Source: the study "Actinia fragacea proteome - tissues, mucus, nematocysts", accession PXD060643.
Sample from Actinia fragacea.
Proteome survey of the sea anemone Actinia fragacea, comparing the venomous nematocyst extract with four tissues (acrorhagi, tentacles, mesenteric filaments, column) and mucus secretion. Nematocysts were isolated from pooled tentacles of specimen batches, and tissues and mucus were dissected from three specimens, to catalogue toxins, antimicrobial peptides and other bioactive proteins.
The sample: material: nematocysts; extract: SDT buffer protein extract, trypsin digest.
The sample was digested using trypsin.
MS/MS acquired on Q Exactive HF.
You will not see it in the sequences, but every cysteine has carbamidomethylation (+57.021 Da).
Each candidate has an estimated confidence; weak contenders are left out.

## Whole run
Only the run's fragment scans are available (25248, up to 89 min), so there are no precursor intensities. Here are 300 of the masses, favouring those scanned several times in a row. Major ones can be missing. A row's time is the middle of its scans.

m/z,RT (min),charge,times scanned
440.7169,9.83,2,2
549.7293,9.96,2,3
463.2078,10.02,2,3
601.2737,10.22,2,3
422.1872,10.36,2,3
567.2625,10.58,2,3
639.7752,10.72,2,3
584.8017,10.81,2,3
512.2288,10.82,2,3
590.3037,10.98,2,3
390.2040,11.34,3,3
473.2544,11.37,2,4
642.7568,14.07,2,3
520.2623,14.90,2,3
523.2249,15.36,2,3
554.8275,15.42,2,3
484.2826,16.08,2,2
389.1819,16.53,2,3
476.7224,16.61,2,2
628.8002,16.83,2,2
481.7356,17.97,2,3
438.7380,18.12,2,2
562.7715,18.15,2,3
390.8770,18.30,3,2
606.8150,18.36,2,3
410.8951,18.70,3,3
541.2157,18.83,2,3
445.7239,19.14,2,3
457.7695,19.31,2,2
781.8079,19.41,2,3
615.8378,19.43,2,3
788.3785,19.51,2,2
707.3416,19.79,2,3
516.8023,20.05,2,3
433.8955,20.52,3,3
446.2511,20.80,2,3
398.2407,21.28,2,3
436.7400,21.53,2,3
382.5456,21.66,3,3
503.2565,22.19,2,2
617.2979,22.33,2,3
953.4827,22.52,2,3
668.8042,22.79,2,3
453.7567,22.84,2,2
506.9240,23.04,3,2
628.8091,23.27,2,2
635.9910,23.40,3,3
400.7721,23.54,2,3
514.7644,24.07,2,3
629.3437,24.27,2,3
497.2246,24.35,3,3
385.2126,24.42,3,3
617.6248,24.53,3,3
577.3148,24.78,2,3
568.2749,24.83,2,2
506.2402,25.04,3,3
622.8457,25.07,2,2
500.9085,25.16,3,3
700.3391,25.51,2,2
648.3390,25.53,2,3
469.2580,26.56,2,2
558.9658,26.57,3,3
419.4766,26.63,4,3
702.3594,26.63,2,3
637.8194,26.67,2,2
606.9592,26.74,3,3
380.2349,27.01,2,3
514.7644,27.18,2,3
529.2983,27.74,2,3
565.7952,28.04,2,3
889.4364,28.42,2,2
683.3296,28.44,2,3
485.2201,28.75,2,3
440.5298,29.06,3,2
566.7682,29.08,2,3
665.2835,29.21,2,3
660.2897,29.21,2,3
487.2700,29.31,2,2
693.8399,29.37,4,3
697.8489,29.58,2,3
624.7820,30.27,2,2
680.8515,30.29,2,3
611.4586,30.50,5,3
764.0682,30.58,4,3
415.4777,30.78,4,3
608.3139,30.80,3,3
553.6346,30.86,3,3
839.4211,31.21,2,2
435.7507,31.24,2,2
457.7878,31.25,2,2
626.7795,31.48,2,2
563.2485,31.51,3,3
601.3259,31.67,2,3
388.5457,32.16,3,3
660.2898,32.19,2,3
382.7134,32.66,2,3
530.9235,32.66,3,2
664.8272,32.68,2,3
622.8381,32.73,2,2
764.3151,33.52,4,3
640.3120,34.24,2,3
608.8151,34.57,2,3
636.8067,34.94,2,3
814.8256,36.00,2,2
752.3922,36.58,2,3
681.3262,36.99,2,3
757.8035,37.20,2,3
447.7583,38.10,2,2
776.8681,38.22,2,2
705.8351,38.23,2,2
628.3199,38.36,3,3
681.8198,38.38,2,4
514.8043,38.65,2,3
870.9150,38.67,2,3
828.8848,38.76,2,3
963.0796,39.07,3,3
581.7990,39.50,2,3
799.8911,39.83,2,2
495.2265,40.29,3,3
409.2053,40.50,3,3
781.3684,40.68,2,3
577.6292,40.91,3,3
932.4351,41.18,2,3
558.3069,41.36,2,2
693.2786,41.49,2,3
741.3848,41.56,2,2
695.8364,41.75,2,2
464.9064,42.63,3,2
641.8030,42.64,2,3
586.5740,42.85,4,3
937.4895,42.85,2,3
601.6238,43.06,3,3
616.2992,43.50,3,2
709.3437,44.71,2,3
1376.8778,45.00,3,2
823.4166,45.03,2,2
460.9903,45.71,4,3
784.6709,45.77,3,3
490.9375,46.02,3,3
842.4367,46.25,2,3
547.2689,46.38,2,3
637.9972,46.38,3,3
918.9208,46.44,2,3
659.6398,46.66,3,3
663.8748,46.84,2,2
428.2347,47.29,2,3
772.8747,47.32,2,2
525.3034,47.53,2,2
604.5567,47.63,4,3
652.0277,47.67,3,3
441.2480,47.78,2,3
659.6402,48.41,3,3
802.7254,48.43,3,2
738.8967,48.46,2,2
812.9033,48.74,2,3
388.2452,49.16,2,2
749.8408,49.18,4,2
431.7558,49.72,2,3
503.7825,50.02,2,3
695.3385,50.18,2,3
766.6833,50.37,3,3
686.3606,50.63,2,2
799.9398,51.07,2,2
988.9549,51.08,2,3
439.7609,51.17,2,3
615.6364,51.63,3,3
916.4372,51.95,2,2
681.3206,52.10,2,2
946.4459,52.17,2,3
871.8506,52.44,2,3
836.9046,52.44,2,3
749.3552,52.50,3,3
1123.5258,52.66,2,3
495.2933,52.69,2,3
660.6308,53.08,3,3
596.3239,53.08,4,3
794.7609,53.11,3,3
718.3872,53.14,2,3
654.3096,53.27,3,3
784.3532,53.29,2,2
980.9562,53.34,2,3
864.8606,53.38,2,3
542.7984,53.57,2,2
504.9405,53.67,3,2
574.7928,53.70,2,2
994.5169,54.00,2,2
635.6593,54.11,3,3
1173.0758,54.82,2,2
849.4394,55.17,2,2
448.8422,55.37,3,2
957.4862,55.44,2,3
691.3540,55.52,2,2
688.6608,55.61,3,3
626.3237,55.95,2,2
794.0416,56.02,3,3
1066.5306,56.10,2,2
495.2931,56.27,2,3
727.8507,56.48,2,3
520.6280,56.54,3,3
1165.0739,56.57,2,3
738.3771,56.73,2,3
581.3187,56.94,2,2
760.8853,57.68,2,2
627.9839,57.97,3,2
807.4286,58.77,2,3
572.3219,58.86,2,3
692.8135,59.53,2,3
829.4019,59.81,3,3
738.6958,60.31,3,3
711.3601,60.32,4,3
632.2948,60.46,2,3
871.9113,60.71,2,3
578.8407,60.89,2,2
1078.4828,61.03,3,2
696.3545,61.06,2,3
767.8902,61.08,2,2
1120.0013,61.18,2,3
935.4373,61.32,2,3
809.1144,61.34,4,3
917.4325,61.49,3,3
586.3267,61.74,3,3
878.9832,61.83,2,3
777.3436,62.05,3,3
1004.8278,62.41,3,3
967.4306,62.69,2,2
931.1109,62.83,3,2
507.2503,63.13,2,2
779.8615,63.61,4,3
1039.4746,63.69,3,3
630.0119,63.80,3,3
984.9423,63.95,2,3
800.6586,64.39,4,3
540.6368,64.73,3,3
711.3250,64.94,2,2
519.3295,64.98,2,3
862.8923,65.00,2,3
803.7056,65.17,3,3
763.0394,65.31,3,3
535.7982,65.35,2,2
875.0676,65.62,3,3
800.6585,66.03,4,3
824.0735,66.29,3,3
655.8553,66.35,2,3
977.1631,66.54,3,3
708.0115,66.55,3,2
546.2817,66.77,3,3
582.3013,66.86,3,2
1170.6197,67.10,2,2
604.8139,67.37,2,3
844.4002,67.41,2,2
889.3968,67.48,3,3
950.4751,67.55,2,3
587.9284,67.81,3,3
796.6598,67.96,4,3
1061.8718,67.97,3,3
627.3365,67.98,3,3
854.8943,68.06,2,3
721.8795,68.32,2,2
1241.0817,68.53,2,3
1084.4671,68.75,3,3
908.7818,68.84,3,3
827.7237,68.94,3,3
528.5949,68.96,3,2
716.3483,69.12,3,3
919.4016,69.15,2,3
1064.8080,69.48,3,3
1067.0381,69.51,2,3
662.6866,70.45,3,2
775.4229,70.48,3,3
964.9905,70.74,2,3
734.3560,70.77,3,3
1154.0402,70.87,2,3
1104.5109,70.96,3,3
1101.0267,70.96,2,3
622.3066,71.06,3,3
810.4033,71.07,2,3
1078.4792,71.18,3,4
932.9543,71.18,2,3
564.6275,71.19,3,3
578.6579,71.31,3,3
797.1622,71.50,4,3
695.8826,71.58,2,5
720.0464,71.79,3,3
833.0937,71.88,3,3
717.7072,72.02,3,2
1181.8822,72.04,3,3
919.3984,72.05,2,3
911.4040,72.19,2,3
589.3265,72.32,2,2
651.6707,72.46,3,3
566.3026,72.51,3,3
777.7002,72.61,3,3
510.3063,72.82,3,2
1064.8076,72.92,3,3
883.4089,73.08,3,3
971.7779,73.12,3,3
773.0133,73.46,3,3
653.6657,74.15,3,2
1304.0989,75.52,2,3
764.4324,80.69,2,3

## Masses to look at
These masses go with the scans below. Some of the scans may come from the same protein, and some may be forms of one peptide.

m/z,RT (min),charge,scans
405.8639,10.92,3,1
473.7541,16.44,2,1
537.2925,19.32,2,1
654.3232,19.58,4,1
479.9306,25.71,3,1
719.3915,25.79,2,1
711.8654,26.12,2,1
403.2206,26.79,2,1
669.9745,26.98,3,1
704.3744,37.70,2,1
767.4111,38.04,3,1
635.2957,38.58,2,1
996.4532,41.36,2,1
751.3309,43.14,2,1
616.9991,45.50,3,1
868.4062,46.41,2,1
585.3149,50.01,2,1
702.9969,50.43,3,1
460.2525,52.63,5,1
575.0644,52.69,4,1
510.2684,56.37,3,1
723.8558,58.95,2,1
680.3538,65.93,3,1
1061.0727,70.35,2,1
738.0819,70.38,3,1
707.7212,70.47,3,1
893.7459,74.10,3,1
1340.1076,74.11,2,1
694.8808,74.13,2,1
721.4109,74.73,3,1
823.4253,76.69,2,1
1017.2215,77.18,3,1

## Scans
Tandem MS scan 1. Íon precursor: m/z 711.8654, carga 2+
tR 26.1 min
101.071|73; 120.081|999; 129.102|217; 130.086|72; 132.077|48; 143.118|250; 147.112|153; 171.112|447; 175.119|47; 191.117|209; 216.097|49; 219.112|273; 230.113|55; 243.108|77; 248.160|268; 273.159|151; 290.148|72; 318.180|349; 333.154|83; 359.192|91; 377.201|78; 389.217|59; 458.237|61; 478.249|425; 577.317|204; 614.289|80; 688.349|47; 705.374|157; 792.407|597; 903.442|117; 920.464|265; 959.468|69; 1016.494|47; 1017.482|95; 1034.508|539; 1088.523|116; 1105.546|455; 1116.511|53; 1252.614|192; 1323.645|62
First choice: unassigned

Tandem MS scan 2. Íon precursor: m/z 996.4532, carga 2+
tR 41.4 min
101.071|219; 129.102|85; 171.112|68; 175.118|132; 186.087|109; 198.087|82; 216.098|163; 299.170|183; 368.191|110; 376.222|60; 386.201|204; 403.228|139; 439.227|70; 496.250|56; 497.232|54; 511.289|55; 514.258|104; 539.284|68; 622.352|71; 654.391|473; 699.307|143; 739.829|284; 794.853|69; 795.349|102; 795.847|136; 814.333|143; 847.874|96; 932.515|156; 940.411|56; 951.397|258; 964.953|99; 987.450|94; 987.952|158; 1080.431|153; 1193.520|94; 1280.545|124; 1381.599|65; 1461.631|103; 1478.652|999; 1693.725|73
First choice: LGQSQPTSLEHDMETYR - probable
Source protein: transketolase (LOC116305455, A0A6P8IW28, Actinia tenebrosa)
What each peak is:
101.07 imm. Q
171.11 b2
175.12 y1
186.09 internal-GQ
198.09 internal-QS-H2O
216.10 internal-QS
299.17 b3
368.19 b4-H2O
386.20 b4
439.23 y3
496.25 b5-H2O
497.23 b5-NH3
514.26 b5
699.31 y5
739.83 y12++
794.85 y13-H2O++
795.35 y13-NH3++
795.85 y13-NH3++ isotope
814.33 y6
951.40 y7
987.45 p-H2O++
987.95 p-NH3++
1080.43 y8
1193.52 y9
1280.55 y10
1381.60 y11
1461.63 y12-NH3
1478.65 y12
1693.73 y14

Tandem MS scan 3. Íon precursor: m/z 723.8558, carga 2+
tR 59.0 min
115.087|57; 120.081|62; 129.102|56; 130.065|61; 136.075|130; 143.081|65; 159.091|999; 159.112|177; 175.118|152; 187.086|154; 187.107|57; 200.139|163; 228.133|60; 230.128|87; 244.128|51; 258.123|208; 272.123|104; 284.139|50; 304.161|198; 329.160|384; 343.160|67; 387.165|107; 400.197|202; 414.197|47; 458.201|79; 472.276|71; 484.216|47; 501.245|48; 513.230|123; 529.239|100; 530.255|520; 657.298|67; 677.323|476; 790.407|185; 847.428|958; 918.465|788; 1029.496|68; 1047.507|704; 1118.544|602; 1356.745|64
First choice: AAWAEAGLFPEER - secure
Source protein: transketolase (LOC116305455, A0A6P8IW28, Actinia tenebrosa)
What each peak is:
115.09 a2
120.08 imm. F
143.08 b2
159.09 imm. W
175.12 y1
230.13 internal-AW-CO
258.12 internal-AW
272.12 internal-AEA
304.16 y2
329.16 b3
387.17 internal-WAE
400.20 b4
458.20 internal-AWAE
501.25 a5
513.23 y4-NH3
529.24 b5
530.26 y4
657.30 b7
677.32 y5
790.41 y6
847.43 y7
918.47 y8
1029.50 y9-H2O
1047.51 y9
1118.54 y10

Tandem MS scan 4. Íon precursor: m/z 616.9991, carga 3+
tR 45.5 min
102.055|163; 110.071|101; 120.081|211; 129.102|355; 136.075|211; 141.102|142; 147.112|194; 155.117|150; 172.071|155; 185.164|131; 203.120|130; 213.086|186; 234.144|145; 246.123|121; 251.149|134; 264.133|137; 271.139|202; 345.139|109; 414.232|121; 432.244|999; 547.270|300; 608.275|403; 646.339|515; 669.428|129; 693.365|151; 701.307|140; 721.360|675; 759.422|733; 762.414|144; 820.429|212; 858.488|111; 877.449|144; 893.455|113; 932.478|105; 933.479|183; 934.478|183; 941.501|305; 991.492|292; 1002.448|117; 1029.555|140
First choice: LHEGNGIVGNVLVDPTSK - secure
Source protein: mannose-1-phosphate guanylyltransferase (LOC116298247, A0A6P8I3R2, Actinia tenebrosa)
What each peak is:
102.06 imm. E
110.07 imm. H
129.10 y1-H2O
147.11 y1
172.07 internal-GN
213.09 internal-DP
234.14 y2
251.15 b2
271.14 internal-VGN
414.23 y4-H2O
432.24 y4
547.27 y5
608.28 b6
646.34 y6
693.37 a7
721.36 b7
759.42 y7
820.43 b8
858.49 y8
877.45 b9
991.49 b10
1029.56 y10

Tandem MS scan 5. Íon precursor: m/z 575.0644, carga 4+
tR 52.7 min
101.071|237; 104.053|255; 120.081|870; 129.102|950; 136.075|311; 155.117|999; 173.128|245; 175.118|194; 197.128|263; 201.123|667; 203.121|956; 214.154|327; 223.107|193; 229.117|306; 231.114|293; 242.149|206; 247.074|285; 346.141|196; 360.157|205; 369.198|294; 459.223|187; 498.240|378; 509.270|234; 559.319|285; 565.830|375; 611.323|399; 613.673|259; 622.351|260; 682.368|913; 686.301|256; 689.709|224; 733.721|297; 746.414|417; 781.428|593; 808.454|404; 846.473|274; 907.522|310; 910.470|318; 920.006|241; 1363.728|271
First choice: VMDLFTVKPIDKEGLIEHGR - secure
Source protein: transketolase (LOC116305455, A0A6P8IW28, Actinia tenebrosa)
What each peak is:
104.05 imm. M
120.08 imm. F
173.13 internal-TV-CO
175.12 y1
201.12 internal-TV
203.12 a2
229.12 internal-DL
231.11 b2
247.07 internal-MD
346.14 b3
360.16 internal-MDL
369.20 y3
459.22 b4
498.24 y4
611.32 y5
613.67 y16+++
682.37 y12++
689.71 y18+++
746.41 y13++
781.43 y7
846.47 y15++
910.47 y8
920.01 y16++
1363.73 y12

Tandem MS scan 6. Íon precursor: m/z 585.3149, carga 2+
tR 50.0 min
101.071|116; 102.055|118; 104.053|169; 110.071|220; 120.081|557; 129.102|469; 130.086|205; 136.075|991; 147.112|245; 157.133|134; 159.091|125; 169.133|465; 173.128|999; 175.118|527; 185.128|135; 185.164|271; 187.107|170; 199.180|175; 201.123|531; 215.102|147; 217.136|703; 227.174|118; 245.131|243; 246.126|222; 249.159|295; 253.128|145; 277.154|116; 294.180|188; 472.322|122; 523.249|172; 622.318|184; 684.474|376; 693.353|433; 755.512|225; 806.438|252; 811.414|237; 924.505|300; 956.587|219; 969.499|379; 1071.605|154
First choice: TVYLAVNDFK - secure
Source protein: Ficolin-1-like (FL1, A0A1D8RAI9, Actinia tenebrosa)
What each peak is:
120.08 imm. F
129.10 y1-H2O
130.09 y1-NH3
136.08 imm. Y
147.11 y1
157.13 internal-LA-CO
173.13 a2
185.13 internal-LA
201.12 b2
277.15 y2-NH3
294.18 y2
523.25 y4
622.32 y5
693.35 y6
806.44 y7
969.50 y8

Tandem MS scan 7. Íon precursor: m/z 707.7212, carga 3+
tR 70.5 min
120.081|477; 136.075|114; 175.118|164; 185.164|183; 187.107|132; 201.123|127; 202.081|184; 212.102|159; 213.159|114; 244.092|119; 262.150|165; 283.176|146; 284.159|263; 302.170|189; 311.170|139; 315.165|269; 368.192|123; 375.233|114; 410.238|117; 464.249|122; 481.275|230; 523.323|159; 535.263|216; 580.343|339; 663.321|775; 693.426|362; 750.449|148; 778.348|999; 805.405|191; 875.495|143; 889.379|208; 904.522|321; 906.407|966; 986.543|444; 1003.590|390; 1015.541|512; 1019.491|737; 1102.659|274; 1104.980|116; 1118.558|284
First choice: IGPNVVIGPGVVIQDGACLSR - secure
Source protein: mannose-1-phosphate guanylyltransferase (LOC116298247, A0A6P8I3R2, Actinia tenebrosa)
What each peak is:
175.12 y1
185.16 internal-VI-CO
201.12 internal-LS
212.10 internal-PN
213.16 internal-VI
244.09 internal-QD
262.15 y2
311.17 internal-PNV
368.19 internal-GPNV
375.23 y3
410.24 internal-PNVV
464.25 b5-NH3
481.28 b5
523.32 internal-PNVVI
535.26 y4
580.34 b6
663.32 y6
693.43 b7
750.45 b8
778.35 y7
889.38 y8-NH3
904.52 b10
906.41 y8
1003.59 b11
1019.49 y9
1102.66 b12
1118.56 y10

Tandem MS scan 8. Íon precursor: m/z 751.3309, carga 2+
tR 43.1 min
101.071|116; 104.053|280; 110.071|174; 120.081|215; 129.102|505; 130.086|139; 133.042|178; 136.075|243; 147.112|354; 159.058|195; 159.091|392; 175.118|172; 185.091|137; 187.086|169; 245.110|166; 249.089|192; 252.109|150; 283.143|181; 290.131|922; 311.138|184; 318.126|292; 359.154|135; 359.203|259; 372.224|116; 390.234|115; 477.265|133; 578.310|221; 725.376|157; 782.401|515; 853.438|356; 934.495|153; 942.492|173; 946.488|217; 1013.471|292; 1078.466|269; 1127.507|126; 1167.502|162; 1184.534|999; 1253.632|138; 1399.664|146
First choice: MWGNCAGFTSSGVK - secure
Source protein: Matrix metalloproteinase-9-like (LOC116287208, A0A6P8HAL7, Actinia tenebrosa)
What each peak is:
104.05 imm. M
120.08 imm. F
129.10 y1-H2O
130.09 y1-NH3
133.04 imm. C(cam)
147.11 y1
159.09 imm. W
290.13 a2
318.13 b2
372.22 y4-H2O
390.23 y4
477.27 y5
578.31 y6
725.38 y7
782.40 y8
853.44 y9
1013.47 y10
1127.51 y11
1167.50 y12-NH3
1184.53 y12

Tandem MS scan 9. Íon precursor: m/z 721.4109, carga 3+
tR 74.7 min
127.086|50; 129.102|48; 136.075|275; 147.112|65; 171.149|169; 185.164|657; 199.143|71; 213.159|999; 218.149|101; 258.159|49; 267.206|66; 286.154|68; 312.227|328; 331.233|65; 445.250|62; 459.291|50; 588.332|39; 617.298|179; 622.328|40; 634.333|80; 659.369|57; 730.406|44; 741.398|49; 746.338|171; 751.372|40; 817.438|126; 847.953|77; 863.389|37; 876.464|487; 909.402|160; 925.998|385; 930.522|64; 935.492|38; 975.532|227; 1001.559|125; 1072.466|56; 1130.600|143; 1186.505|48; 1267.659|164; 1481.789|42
First choice: VLVVGGGVTLHEALSAAEQLAK - secure
Source protein: transketolase (LOC116305455, A0A6P8IW28, Actinia tenebrosa)
What each peak is:
129.10 y1-H2O
147.11 y1
171.15 internal-VV-CO
185.16 a2
199.14 internal-VV
213.16 b2
218.15 y2
286.15 y5-NH3++
312.23 b3
331.23 y3
459.29 y4
588.33 y5
634.33 y12++
659.37 y6
730.41 y7
741.40 y14++
817.44 y8
847.95 y17++
876.46 y18++
926.00 y19++
930.52 y9
975.53 y20++
1001.56 y10
1130.60 y11
1267.66 y12
1481.79 y14

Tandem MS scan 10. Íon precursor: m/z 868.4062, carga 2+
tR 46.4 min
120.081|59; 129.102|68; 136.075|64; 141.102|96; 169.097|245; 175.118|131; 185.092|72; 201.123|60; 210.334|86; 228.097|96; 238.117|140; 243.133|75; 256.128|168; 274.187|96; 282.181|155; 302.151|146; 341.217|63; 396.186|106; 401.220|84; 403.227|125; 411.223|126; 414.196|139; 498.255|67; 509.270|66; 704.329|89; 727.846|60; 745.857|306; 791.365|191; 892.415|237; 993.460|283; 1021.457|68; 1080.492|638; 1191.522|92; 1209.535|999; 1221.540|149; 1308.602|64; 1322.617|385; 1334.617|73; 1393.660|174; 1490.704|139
First choice: unidentified

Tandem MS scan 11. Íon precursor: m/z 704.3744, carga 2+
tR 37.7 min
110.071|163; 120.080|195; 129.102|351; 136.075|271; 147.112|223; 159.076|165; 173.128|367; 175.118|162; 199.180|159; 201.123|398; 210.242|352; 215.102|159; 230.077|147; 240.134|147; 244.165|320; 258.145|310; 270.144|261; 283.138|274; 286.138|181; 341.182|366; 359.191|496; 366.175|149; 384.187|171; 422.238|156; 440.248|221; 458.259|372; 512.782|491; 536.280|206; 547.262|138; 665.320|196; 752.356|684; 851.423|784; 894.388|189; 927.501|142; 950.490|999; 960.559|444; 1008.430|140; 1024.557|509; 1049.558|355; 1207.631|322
First choice: VTSAVVVSENFQK - secure
Source protein: Uncharacterized protein LOC116304185 (LOC116304185, A0A6P8IRG2, Actinia tenebrosa)
What each peak is:
120.08 imm. F
129.10 y1-H2O
147.11 y1
159.08 internal-SA
173.13 a2
201.12 b2
258.15 y2-NH3
270.14 b3-H2O
341.18 b4-H2O
359.19 b4
422.24 y3
440.25 b5-H2O
458.26 b5
536.28 y4
665.32 y5
752.36 y6
851.42 y7
950.49 y8
1049.56 y9
1207.63 y11

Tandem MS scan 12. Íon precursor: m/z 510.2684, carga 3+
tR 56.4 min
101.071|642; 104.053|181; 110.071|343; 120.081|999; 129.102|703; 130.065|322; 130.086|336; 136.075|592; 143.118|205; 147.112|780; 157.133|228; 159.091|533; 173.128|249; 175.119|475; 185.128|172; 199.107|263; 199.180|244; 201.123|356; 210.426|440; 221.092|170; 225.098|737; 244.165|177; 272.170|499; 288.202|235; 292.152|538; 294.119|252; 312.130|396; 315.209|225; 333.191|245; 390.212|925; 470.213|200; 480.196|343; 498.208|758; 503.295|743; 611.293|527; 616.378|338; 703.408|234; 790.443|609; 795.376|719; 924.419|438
First choice: SHSWIQSSIIGWK - secure
Source protein: mannose-1-phosphate guanylyltransferase (LOC116298247, A0A6P8I3R2, Actinia tenebrosa)
What each peak is:
101.07 imm. Q
110.07 imm. H
129.10 y1-H2O
130.09 y1-NH3
147.11 y1
159.09 imm. W
173.13 internal-SI-CO
201.12 internal-SI
225.10 b2
294.12 b3-H2O
312.13 b3
333.19 y2
390.21 y3
470.21 a4
480.20 b4-H2O
498.21 b4
503.30 y4
611.29 b5
616.38 y5
703.41 y6
790.44 y7

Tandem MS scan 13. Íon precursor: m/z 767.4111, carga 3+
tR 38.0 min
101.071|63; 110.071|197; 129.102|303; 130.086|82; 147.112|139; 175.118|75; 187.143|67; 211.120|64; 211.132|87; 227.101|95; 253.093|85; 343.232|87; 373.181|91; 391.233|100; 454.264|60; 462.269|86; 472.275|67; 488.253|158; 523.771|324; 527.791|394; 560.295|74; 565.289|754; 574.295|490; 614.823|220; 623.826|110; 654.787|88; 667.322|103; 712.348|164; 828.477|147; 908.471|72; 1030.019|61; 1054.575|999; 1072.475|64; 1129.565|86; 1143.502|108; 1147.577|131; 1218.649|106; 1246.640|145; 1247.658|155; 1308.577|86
First choice: HDLRPGAVEATVPEIKDEPVK - probable
Source protein: transketolase (LOC116305455, A0A6P8IW28, Actinia tenebrosa)
What each peak is:
110.07 imm. H
129.10 y1-H2O
130.09 y1-NH3
147.11 y1
227.10 internal-PE
253.09 b2
343.23 y3
454.26 y4-H2O
472.28 y4
488.25 b9++
523.77 b10++
527.79 y9++
565.29 b11-H2O++
574.30 b11++
614.82 b12-H2O++
623.83 b12++
712.35 internal-PEIKDE
828.48 y7
1054.58 y9
1129.57 b11-H2O
1147.58 b11
1218.65 a12
1246.64 b12

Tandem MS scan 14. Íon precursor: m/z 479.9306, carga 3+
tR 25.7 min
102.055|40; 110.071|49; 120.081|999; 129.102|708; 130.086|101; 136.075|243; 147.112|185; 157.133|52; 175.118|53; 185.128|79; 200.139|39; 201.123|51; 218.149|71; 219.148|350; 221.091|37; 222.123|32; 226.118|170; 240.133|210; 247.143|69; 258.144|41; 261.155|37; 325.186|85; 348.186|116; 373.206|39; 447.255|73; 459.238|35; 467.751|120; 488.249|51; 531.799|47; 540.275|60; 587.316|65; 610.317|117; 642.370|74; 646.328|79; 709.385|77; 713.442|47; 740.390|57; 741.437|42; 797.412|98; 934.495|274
First choice: FVEKPQVYVSNK - secure
Source protein: mannose-1-phosphate guanylyltransferase (LOC116298247, A0A6P8I3R2, Actinia tenebrosa)
What each peak is:
102.06 imm. E
120.08 imm. F
129.10 y1-H2O
130.09 y1-NH3
136.08 imm. Y
147.11 y1
219.15 a2
226.12 internal-PQ
240.13 internal-EK-H2O
247.14 b2
258.14 internal-EK
261.16 y2
325.19 internal-PQV
348.19 y3
447.26 y4
459.24 y8-NH3++
467.75 y8++
488.25 internal-PQVY
531.80 y9++
587.32 y10-H2O++
610.32 y5
709.39 y6
934.50 y8

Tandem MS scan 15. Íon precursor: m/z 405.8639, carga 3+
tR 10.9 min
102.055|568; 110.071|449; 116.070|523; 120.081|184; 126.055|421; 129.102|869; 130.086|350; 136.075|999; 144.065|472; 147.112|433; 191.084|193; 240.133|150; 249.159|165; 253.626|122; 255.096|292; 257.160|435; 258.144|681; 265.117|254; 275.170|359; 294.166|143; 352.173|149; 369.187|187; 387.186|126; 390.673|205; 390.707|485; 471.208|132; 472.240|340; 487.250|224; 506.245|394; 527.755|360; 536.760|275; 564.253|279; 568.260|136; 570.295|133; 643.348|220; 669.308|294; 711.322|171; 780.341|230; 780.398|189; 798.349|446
First choice: (ac)-TEYHRPDQK - secure
Source protein: transketolase (LOC116305455, A0A6P8IW28, Actinia tenebrosa)
What each peak is:
102.06 imm. E
110.07 imm. H
116.07 a1
129.10 y1-H2O
130.09 y1-NH3
136.08 imm. Y
144.07 b1
147.11 y1
255.10 b2-H2O
257.16 y2-H2O
258.14 y2-NH3
275.17 y2
294.17 internal-HR
369.19 internal-RPD
390.71 y6++
471.21 b7++
472.24 y7++
487.25 y4
506.25 internal-HRPD
527.76 y8-H2O++
536.76 y8++
643.35 y5
711.32 b5-H2O

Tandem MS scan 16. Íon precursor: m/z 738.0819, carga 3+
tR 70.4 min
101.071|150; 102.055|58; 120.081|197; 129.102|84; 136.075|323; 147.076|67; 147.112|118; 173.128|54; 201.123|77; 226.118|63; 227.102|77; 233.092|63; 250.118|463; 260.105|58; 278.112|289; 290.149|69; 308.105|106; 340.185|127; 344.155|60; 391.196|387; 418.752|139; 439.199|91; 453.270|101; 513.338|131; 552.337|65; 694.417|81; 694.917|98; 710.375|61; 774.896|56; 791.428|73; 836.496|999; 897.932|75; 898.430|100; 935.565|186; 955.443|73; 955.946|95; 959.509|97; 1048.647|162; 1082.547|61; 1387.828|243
First choice: NYLVATYPEIIVPPLPEKR - probable
Source protein: Sorting nexin-4-like (LOC116301336, A0A6P8II71, Actinia tenebrosa)
What each peak is:
102.06 imm. E
136.08 imm. Y
227.10 internal-PE
250.12 a2
260.11 b2-H2O
278.11 b2
340.19 internal-PEI
391.20 b3
418.75 y7++
453.27 internal-PEII
552.34 internal-PEIIV
694.42 y12++
694.92 y12++ isotope
836.50 y7
935.57 y8
1048.65 y9
1387.83 y12

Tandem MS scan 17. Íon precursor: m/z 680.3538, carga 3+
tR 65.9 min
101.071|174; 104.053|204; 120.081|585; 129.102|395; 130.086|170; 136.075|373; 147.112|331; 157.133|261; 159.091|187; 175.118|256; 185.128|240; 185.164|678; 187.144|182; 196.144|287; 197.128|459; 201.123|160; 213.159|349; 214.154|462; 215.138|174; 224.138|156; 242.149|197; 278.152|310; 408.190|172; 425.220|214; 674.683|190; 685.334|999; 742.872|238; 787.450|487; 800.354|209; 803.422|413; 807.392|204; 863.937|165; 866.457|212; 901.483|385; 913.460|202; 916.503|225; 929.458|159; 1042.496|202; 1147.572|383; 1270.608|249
First choice: QLALETIDLNKDPYFMK - secure
Source protein: Splicing factor 3A subunit 2 (LOC116297326, A0A6P8HYF8, Actinia tenebrosa)
What each peak is:
101.07 a1
104.05 imm. M
120.08 imm. F
129.10 y1-H2O
130.09 y1-NH3
136.08 imm. Y
147.11 y1
157.13 internal-LA-CO
185.13 internal-LA
187.14 internal-TI-CO
197.13 internal-TI-H2O
214.15 a2
215.14 internal-TI
224.14 b2-H2O
242.15 b2
278.15 y2
408.19 y3-NH3
425.22 y3
674.68 p-NH3+++
685.33 y5
742.87 y12++
800.35 y6
807.39 y13++
863.94 y14++
866.46 b8-H2O
1042.50 y8
1270.61 y10

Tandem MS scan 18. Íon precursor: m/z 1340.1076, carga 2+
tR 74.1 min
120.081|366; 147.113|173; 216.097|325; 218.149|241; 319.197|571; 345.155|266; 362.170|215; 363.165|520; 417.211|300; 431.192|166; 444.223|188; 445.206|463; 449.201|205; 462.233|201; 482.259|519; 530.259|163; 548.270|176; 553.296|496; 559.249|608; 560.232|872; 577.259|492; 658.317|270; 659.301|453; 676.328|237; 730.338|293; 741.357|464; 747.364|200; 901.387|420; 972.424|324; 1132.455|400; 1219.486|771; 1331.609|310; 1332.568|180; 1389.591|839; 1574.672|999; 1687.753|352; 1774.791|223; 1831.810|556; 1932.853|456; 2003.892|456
First choice: QSFVDVATGSLGQGLSCACGMAYTAK - probable
Source protein: transketolase (LOC116305455, A0A6P8IW28, Actinia tenebrosa)
What each peak is:
120.08 imm. F
147.11 y1
216.10 b2
218.15 y2
319.20 y3
345.16 b3-H2O
362.17 internal-FVD
363.17 b3
444.22 b4-H2O
445.21 b4-NH3
449.20 internal-SFVD
462.23 b4
482.26 y4
553.30 y5
559.25 b5-H2O
560.23 b5-NH3
577.26 b5
658.32 b6-H2O
659.30 b6-NH3
676.33 b6
730.34 b7-NH3
741.36 y7
747.36 b7
901.39 y8
972.42 y9
1132.46 y10
1219.49 y11
1332.57 y12
1389.59 y13
1574.67 y15
1687.75 y16
1774.79 y17
1831.81 y18
1932.85 y19
2003.89 y20

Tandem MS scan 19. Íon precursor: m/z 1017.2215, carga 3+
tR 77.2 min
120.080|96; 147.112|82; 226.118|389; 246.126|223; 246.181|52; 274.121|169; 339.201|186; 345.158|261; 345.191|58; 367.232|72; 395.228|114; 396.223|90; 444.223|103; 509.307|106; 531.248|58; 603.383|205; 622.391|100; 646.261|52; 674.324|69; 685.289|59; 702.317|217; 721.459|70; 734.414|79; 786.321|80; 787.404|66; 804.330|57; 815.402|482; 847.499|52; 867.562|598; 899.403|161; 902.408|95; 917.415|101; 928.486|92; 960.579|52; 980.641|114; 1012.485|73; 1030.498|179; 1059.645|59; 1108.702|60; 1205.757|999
First choice: CIAWDGTIIPAGFASGNIPQIPANILLVK - probable
Source protein: Quinone oxidoreductase-like protein 2 homolog (LOC116295268, A0A6P8HU21, Actinia tenebrosa)
What each peak is:
120.08 imm. F
147.11 y1
226.12 internal-PQ
246.13 a2
246.18 y2
274.12 b2
339.20 internal-IPQ
345.16 b3
396.22 internal-IPAN
444.22 internal-PAGFA
509.31 internal-PANIL
603.38 y11++
622.39 internal-PANILL
646.26 b5
786.32 b7-H2O
804.33 b7
867.56 y8
899.40 b8-H2O
917.42 b8
980.64 y9
1012.49 b9-H2O
1030.50 b9
1108.70 y10
1205.76 y11

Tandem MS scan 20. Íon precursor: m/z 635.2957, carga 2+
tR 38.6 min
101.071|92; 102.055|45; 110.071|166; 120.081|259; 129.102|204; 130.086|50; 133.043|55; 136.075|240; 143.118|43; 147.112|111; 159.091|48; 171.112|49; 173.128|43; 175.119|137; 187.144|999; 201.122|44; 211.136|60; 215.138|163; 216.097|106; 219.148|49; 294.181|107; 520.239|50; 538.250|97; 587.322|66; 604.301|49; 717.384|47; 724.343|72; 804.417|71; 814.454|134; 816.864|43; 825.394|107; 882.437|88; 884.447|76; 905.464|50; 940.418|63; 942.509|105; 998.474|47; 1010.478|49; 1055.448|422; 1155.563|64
First choice: TIDDTSVEDFK - secure
Source protein: 17-beta-hydroxysteroid dehydrogenase 14-like (LOC116302885, A0A6P8INQ9, Actinia tenebrosa)
What each peak is:
102.06 imm. E
120.08 imm. F
129.10 y1-H2O
130.09 y1-NH3
147.11 y1
187.14 a2
215.14 b2
294.18 y2
520.24 y4-H2O
538.25 y4
724.34 y6
825.39 y7
940.42 y8
1055.45 y9

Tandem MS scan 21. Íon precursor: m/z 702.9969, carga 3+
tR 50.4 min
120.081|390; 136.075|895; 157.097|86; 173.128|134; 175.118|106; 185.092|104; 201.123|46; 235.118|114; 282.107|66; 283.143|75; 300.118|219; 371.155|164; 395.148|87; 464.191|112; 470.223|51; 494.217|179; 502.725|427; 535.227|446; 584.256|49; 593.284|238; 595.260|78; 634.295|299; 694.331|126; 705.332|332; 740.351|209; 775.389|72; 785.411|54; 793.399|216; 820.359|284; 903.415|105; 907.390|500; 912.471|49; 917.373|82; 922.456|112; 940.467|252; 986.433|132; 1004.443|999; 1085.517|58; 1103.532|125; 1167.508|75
First choice: SIPHCVVFYPSDAVACER - secure
Source protein: transketolase (LOC116305455, A0A6P8IW28, Actinia tenebrosa)
What each peak is:
120.08 imm. F
136.08 imm. Y
157.10 internal-PS-CO
173.13 a2
175.12 y1
185.09 internal-PS
201.12 b2
235.12 internal-PH
282.11 internal-PSD-H2O
300.12 internal-PSD
371.16 internal-PSDA
395.15 internal-PHC
464.19 y3
470.22 internal-PSDAV
494.22 y9-NH3++
502.73 y9++
535.23 y4
584.26 y10++
593.28 internal-PHCVV
595.26 b5
634.30 y5
694.33 b6
705.33 y6
740.35 internal-PHCVVF
775.39 b7-H2O
793.40 b7
820.36 y7
907.39 y8
912.47 a8
922.46 b8-H2O
940.47 b8
986.43 y9-H2O
1004.44 y9
1085.52 b9-H2O
1103.53 b9
1167.51 y10

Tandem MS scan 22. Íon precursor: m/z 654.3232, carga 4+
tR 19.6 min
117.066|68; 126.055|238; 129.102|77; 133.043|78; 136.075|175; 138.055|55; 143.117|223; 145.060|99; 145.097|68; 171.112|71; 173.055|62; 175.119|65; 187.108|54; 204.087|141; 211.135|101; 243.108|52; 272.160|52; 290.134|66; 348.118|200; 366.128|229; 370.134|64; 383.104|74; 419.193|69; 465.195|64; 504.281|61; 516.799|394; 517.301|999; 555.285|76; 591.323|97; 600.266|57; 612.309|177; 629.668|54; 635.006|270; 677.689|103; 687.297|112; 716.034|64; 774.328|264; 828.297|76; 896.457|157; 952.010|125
First choice: unidentified

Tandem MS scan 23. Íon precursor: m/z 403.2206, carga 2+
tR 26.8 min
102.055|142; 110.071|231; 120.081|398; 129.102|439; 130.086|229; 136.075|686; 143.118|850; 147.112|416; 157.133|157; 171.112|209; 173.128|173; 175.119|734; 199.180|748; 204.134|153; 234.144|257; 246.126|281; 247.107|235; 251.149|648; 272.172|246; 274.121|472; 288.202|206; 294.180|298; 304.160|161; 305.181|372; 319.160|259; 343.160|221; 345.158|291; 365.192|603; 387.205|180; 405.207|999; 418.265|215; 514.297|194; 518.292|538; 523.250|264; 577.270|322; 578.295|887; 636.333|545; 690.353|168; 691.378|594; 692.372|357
First choice: LACRASK - uncertain
Source protein: Testis-specific serine/threonine-protein kinase 1-like (LOC116308021, A0A6P8JCC6, Actinia tenebrosa), if the peptide is right
What each peak is:
129.10 y1-H2O
130.09 y1-NH3
147.11 y1
157.13 a2
234.14 y2
305.18 y3
345.16 b3

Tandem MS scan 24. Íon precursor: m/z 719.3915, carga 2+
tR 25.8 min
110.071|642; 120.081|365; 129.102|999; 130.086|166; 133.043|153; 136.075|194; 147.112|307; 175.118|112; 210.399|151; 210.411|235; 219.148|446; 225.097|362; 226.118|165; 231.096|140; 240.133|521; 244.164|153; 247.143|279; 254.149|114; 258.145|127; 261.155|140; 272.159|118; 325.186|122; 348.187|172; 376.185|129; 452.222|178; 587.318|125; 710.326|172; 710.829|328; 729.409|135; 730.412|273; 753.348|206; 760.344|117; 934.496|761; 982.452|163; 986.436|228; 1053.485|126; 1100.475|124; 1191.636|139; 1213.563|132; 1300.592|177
The same neutral mass as scan 14, at another charge and at about the same time. Shared peaks include that scan's b2, y1, y2, y3 and y8.
First choice: FVEKPQVYVSNK - secure
Source protein: mannose-1-phosphate guanylyltransferase (LOC116298247, A0A6P8I3R2, Actinia tenebrosa)
What each peak is:
120.08 imm. F
129.10 y1-H2O
130.09 y1-NH3
136.08 imm. Y
147.11 y1
219.15 a2
247.14 b2
261.16 y2
325.19 internal-PQV
348.19 y3
376.19 b3
587.32 y10-H2O++
934.50 y8
1191.64 y10

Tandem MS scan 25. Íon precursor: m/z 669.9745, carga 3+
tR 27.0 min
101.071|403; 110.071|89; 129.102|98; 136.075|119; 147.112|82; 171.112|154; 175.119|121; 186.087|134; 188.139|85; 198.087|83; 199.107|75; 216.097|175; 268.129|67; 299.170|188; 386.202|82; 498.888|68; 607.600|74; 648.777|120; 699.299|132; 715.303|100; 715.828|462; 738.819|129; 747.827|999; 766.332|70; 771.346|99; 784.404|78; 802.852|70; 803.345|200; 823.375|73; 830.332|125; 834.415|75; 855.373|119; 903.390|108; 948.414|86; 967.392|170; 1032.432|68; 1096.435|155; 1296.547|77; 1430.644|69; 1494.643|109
Compared with scan 2, the neutral mass is about 16.01 Da heavier. Recurring here: scan 2's b2, b3, b4 and y1. Shifted by that mass: that scan's y5 to 715.30, y6 to 830.33, y7 to 967.39, y8 to 1096.44, y10 to 1296.55.
First choice: LGQSQPTSLEHDM(ox)ETYR - secure
Source protein: transketolase (LOC116305455, A0A6P8IW28, Actinia tenebrosa)
What each peak is:
101.07 imm. Q
110.07 imm. H
136.08 imm. Y
171.11 b2
175.12 y1
186.09 internal-GQ
198.09 internal-QS-H2O
199.11 internal-PT
216.10 internal-QS
299.17 b3
386.20 b4
648.78 y10++
699.30 y11++
715.30 y5
715.83 y12-CH4SO++
738.82 y12-H2O++
747.83 y12++
766.33 y6-CH4SO
802.85 y13-H2O++
803.35 y13-NH3++
823.38 y14-CH4SO++
830.33 y6
855.37 y14++
903.39 y7-CH4SO
967.39 y7
1032.43 y8-CH4SO
1096.44 y8
1296.55 y10
1430.64 y12-CH4SO
1494.64 y12

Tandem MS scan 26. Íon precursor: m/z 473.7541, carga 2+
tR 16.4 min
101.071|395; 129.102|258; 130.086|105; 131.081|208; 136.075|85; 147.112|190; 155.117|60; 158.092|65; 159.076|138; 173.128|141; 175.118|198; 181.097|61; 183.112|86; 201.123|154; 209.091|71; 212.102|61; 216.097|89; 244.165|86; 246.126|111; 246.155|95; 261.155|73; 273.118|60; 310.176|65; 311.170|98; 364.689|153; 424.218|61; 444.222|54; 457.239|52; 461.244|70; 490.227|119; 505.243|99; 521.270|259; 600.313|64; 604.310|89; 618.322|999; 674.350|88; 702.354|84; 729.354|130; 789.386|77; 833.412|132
First choice: LSQPPNYK - secure
Source protein: transketolase (LOC116305455, A0A6P8IW28, Actinia tenebrosa)
What each peak is:
101.07 imm. Q
129.10 y1-H2O
130.09 y1-NH3
136.08 imm. Y
147.11 y1
173.13 a2
183.11 b2-H2O
201.12 b2
212.10 internal-PN
216.10 internal-SQ
310.18 y2
311.17 b3-H2O
424.22 y3
521.27 y4
618.32 y5
729.35 y6-NH3
833.41 y7

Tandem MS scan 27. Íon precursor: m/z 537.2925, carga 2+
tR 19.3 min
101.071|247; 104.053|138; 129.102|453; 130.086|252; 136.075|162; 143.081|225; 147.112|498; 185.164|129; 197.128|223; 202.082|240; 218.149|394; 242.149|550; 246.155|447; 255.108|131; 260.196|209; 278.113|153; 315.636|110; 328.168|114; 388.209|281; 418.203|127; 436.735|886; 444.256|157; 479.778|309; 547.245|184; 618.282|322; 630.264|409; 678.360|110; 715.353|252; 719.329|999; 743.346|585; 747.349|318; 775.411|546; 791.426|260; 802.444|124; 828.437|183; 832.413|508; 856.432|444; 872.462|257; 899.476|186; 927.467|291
First choice: DRPTCILAK - secure
Source protein: transketolase (LOC116305455, A0A6P8IW28, Actinia tenebrosa)
What each peak is:
129.10 y1-H2O
130.09 y1-NH3
147.11 y1
218.15 y2
255.11 b2-NH3
315.64 b5++
479.78 y8++
630.26 b5
715.35 a6
743.35 b6
802.44 y7
828.44 a7
856.43 b7
899.48 a8
927.47 b8

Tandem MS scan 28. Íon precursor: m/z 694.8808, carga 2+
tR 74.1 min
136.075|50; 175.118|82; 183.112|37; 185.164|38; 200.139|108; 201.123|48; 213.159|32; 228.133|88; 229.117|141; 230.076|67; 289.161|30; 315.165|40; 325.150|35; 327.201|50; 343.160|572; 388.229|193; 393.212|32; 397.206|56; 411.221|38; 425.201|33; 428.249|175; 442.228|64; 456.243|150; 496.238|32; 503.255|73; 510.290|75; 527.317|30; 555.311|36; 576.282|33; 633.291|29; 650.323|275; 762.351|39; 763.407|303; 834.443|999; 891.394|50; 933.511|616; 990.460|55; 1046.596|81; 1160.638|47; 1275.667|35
First choice: none found

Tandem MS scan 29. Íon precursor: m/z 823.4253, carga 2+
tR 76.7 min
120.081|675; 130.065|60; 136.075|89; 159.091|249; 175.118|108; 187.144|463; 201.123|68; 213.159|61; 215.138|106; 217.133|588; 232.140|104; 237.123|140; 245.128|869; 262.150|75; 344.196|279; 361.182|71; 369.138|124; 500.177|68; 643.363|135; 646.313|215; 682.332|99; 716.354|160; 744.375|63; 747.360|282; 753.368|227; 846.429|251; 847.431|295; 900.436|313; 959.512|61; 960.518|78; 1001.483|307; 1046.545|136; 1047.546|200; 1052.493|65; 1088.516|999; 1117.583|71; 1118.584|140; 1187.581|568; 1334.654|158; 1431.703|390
First choice: TIPFVSTFACFLSR - secure
Source protein: transketolase (LOC116305455, A0A6P8IW28, Actinia tenebrosa)
What each peak is:
120.08 imm. F
175.12 y1
187.14 a2
201.12 internal-LS
215.14 b2
217.13 internal-PF-CO
245.13 internal-PF
262.15 y2
344.20 internal-PFV
682.33 y5
716.35 y12++
753.37 y6
900.44 y7
1001.48 y8
1088.52 y9
1187.58 y10
1334.65 y11
1431.70 y12
Probable second peptide in the scan: QAADMILLDDNFASIVTGVEEGR, charge 3, m/z 822.07; its peaks: y2 232.14, y3 361.18, y6 646.31, y7 747.36, y8 846.43, y9 959.51, y10 1046.55, y11 1117.58

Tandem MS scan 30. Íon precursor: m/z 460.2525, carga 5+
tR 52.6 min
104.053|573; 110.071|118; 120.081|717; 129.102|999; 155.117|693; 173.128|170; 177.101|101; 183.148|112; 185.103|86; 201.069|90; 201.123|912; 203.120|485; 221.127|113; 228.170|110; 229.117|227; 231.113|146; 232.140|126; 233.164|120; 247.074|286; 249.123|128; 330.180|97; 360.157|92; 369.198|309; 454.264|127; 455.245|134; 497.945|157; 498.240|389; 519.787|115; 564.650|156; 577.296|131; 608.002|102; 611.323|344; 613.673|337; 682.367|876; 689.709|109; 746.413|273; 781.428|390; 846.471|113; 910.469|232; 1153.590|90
Same neutral mass as scan 5, at another charge and at about the same time. Shared peaks include scan 5's y5, y7, y8, y12++, y13++, y15++, y16+++ and y18+++.
First choice: VMDLFTVKPIDKEGLIEHGR - secure
Source protein: transketolase (LOC116305455, A0A6P8IW28, Actinia tenebrosa)
What each peak is:
104.05 imm. M
110.07 imm. H
120.08 imm. F
173.13 internal-TV-CO
185.10 y3++
201.12 internal-TV
203.12 a2
221.13 internal-FT-CO
228.17 internal-VK
229.12 internal-DL
231.11 b2
232.14 y2
247.07 internal-MD
249.12 internal-FT
360.16 internal-MDL
369.20 y3
454.26 internal-KPID
455.25 y12+++
497.95 y13+++
498.24 y4
519.79 y9++
564.65 y15+++
577.30 y10++
611.32 y5
613.67 y16+++
682.37 y12++
689.71 y18+++
746.41 y13++
781.43 y7
846.47 y15++
910.47 y8
1153.59 y10

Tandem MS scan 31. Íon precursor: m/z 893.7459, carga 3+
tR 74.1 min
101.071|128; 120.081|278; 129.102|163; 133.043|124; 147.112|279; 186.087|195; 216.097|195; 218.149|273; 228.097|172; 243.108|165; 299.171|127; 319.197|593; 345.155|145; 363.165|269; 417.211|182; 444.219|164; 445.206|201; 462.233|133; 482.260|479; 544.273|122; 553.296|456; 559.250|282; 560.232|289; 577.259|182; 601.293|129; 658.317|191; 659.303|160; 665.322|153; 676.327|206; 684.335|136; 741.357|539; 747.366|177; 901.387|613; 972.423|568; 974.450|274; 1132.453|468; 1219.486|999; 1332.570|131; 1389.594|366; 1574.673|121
The same neutral mass as scan 18, in a different charge state and at about the same time. Recurring here: scan 18's y7, y8, y9, y10, y11, y12, y13 and y15.
First choice: QSFVDVATGSLGQGLSCACGMAYTAK - secure
Source protein: transketolase (LOC116305455, A0A6P8IW28, Actinia tenebrosa)
What each peak is:
101.07 a1
120.08 imm. F
129.10 y1-H2O
133.04 imm. C(cam)
147.11 y1
186.09 internal-GQ
216.10 b2
218.15 y2
243.11 internal-GQG
299.17 internal-LGQ
319.20 y3
345.16 b3-H2O
363.17 b3
444.22 b4-H2O
445.21 b4-NH3
462.23 b4
482.26 y4
553.30 y5
559.25 b5-H2O
560.23 b5-NH3
577.26 b5
658.32 b6-H2O
659.30 b6-NH3
676.33 b6
684.34 y6
741.36 y7
747.37 b7
901.39 y8
972.42 y9
974.45 b10-H2O
1132.45 y10
1219.49 y11
1332.57 y12
1389.59 y13
1574.67 y15

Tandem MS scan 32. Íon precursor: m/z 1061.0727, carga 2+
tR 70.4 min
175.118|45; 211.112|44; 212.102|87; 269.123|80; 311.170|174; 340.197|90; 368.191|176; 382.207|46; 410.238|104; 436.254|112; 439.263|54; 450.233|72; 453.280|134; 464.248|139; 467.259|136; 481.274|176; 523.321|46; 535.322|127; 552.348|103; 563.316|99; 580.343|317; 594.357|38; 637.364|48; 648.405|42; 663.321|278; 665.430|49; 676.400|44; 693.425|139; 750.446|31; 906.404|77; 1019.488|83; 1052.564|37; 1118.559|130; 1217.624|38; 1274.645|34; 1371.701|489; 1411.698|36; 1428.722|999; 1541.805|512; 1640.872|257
The same neutral mass as scan 7, in a different charge state and at about the same time. Recurring here: scan 7's b6, b7, b8, y1, y6, y8, y9 and y10.
First choice: IGPNVVIGPGVVIQDGACLSR - probable
Source protein: mannose-1-phosphate guanylyltransferase (LOC116298247, A0A6P8I3R2, Actinia tenebrosa)
What each peak is:
175.12 y1
212.10 internal-PN
269.12 internal-GPN
311.17 internal-PNV
368.19 internal-GPNV
382.21 b4
410.24 internal-PNVV
453.28 a5
464.25 b5-NH3
481.27 b5
523.32 internal-PNVVI
552.35 a6
563.32 b6-NH3
580.34 b6
594.36 internal-PGVVIQ
663.32 y6
665.43 a7
676.40 b7-NH3
693.43 b7
750.45 b8
906.40 y8
1019.49 y9
1052.56 p-NH3++
1118.56 y10
1217.62 y11
1274.65 y12
1371.70 y13
1411.70 y14-NH3
1428.72 y14
1541.81 y15
1640.87 y16

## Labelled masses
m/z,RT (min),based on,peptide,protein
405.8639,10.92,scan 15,(ac)-TEYHRPDQK,transketolase (A0A6P8IW28)
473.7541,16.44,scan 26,LSQPPNYK,transketolase (A0A6P8IW28)
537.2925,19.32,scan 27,DRPTCILAK,transketolase (A0A6P8IW28)
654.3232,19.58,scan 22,not assigned,-
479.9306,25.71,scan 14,FVEKPQVYVSNK,mannose-1-phosphate guanylyltransferase (A0A6P8I3R2)
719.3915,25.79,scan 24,FVEKPQVYVSNK,mannose-1-phosphate guanylyltransferase (A0A6P8I3R2)
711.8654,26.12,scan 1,not assigned,-
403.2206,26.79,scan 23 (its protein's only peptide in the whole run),LACRASK (only a guess),"Testis-specific serine/threonine-protein kinase 1-like (A0A6P8JCC6), if the peptide is right (rests on one peptide)"
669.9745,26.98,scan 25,LGQSQPTSLEHDM(ox)ETYR,transketolase (A0A6P8IW28)
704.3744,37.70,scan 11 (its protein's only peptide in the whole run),VTSAVVVSENFQK,Uncharacterized protein LOC116304185 (A0A6P8IRG2) (rests on one peptide)
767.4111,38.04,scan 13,HDLRPGAVEATVPEIKDEPVK,transketolase (A0A6P8IW28)
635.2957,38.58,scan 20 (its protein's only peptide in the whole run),TIDDTSVEDFK,17-beta-hydroxysteroid dehydrogenase 14-like (A0A6P8INQ9) (rests on one peptide)
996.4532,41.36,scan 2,LGQSQPTSLEHDMETYR,transketolase (A0A6P8IW28)
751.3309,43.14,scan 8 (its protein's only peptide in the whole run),MWGNCAGFTSSGVK,Matrix metalloproteinase-9-like (A0A6P8HAL7) (rests on one peptide)
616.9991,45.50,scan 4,LHEGNGIVGNVLVDPTSK,mannose-1-phosphate guanylyltransferase (A0A6P8I3R2)
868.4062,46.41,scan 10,not assigned,-
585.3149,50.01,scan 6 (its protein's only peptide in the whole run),TVYLAVNDFK,FL1 (rests on one peptide)
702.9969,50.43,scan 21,SIPHCVVFYPSDAVACER,transketolase (A0A6P8IW28)
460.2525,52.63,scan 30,VMDLFTVKPIDKEGLIEHGR,transketolase (A0A6P8IW28)
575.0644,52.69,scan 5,VMDLFTVKPIDKEGLIEHGR,transketolase (A0A6P8IW28)
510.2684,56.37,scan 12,SHSWIQSSIIGWK,mannose-1-phosphate guanylyltransferase (A0A6P8I3R2)
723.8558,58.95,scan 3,AAWAEAGLFPEER,transketolase (A0A6P8IW28)
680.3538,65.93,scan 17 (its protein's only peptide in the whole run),QLALETIDLNKDPYFMK,Splicing factor 3A subunit 2 (A0A6P8HYF8) (rests on one peptide)
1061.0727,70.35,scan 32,IGPNVVIGPGVVIQDGACLSR,mannose-1-phosphate guanylyltransferase (A0A6P8I3R2)
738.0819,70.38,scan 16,NYLVATYPEIIVPPLPEKR,Sorting nexin-4-like (A0A6P8II71)
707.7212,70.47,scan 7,IGPNVVIGPGVVIQDGACLSR,mannose-1-phosphate guanylyltransferase (A0A6P8I3R2)
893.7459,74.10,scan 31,QSFVDVATGSLGQGLSCACGMAYTAK,transketolase (A0A6P8IW28)
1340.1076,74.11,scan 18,QSFVDVATGSLGQGLSCACGMAYTAK,transketolase (A0A6P8IW28)
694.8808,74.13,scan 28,not assigned,-
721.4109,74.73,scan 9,VLVVGGGVTLHEALSAAEQLAK,transketolase (A0A6P8IW28)
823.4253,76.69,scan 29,TIPFVSTFACFLSR,transketolase (A0A6P8IW28)
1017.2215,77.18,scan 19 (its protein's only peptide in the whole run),CIAWDGTIIPAGFASGNIPQIPANILLVK,Quinone oxidoreductase-like protein 2 homolog (A0A6P8HU21) (rests on one peptide)

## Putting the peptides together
- Scans 2, 3, 5, 9, 13, 15, 18, 21, 25, 26, 27, 29, 30 and 31: 11 peptides of transketolase (LOC116305455, A0A6P8IW28, Actinia tenebrosa). These scans cover residues 2-10, 84-96, 116-141, 188-204, 237-245, 286-314, 386-399, 443-460, 507-528 and 535-554 of its 625 residues.
- Scans 4, 7, 12, 14, 24 and 32: 4 peptides of mannose-1-phosphate guanylyltransferase (LOC116298247, A0A6P8I3R2, Actinia tenebrosa). These scans cover residues 159-170, 244-261, 268-288 and 299-311 of its 360 residues.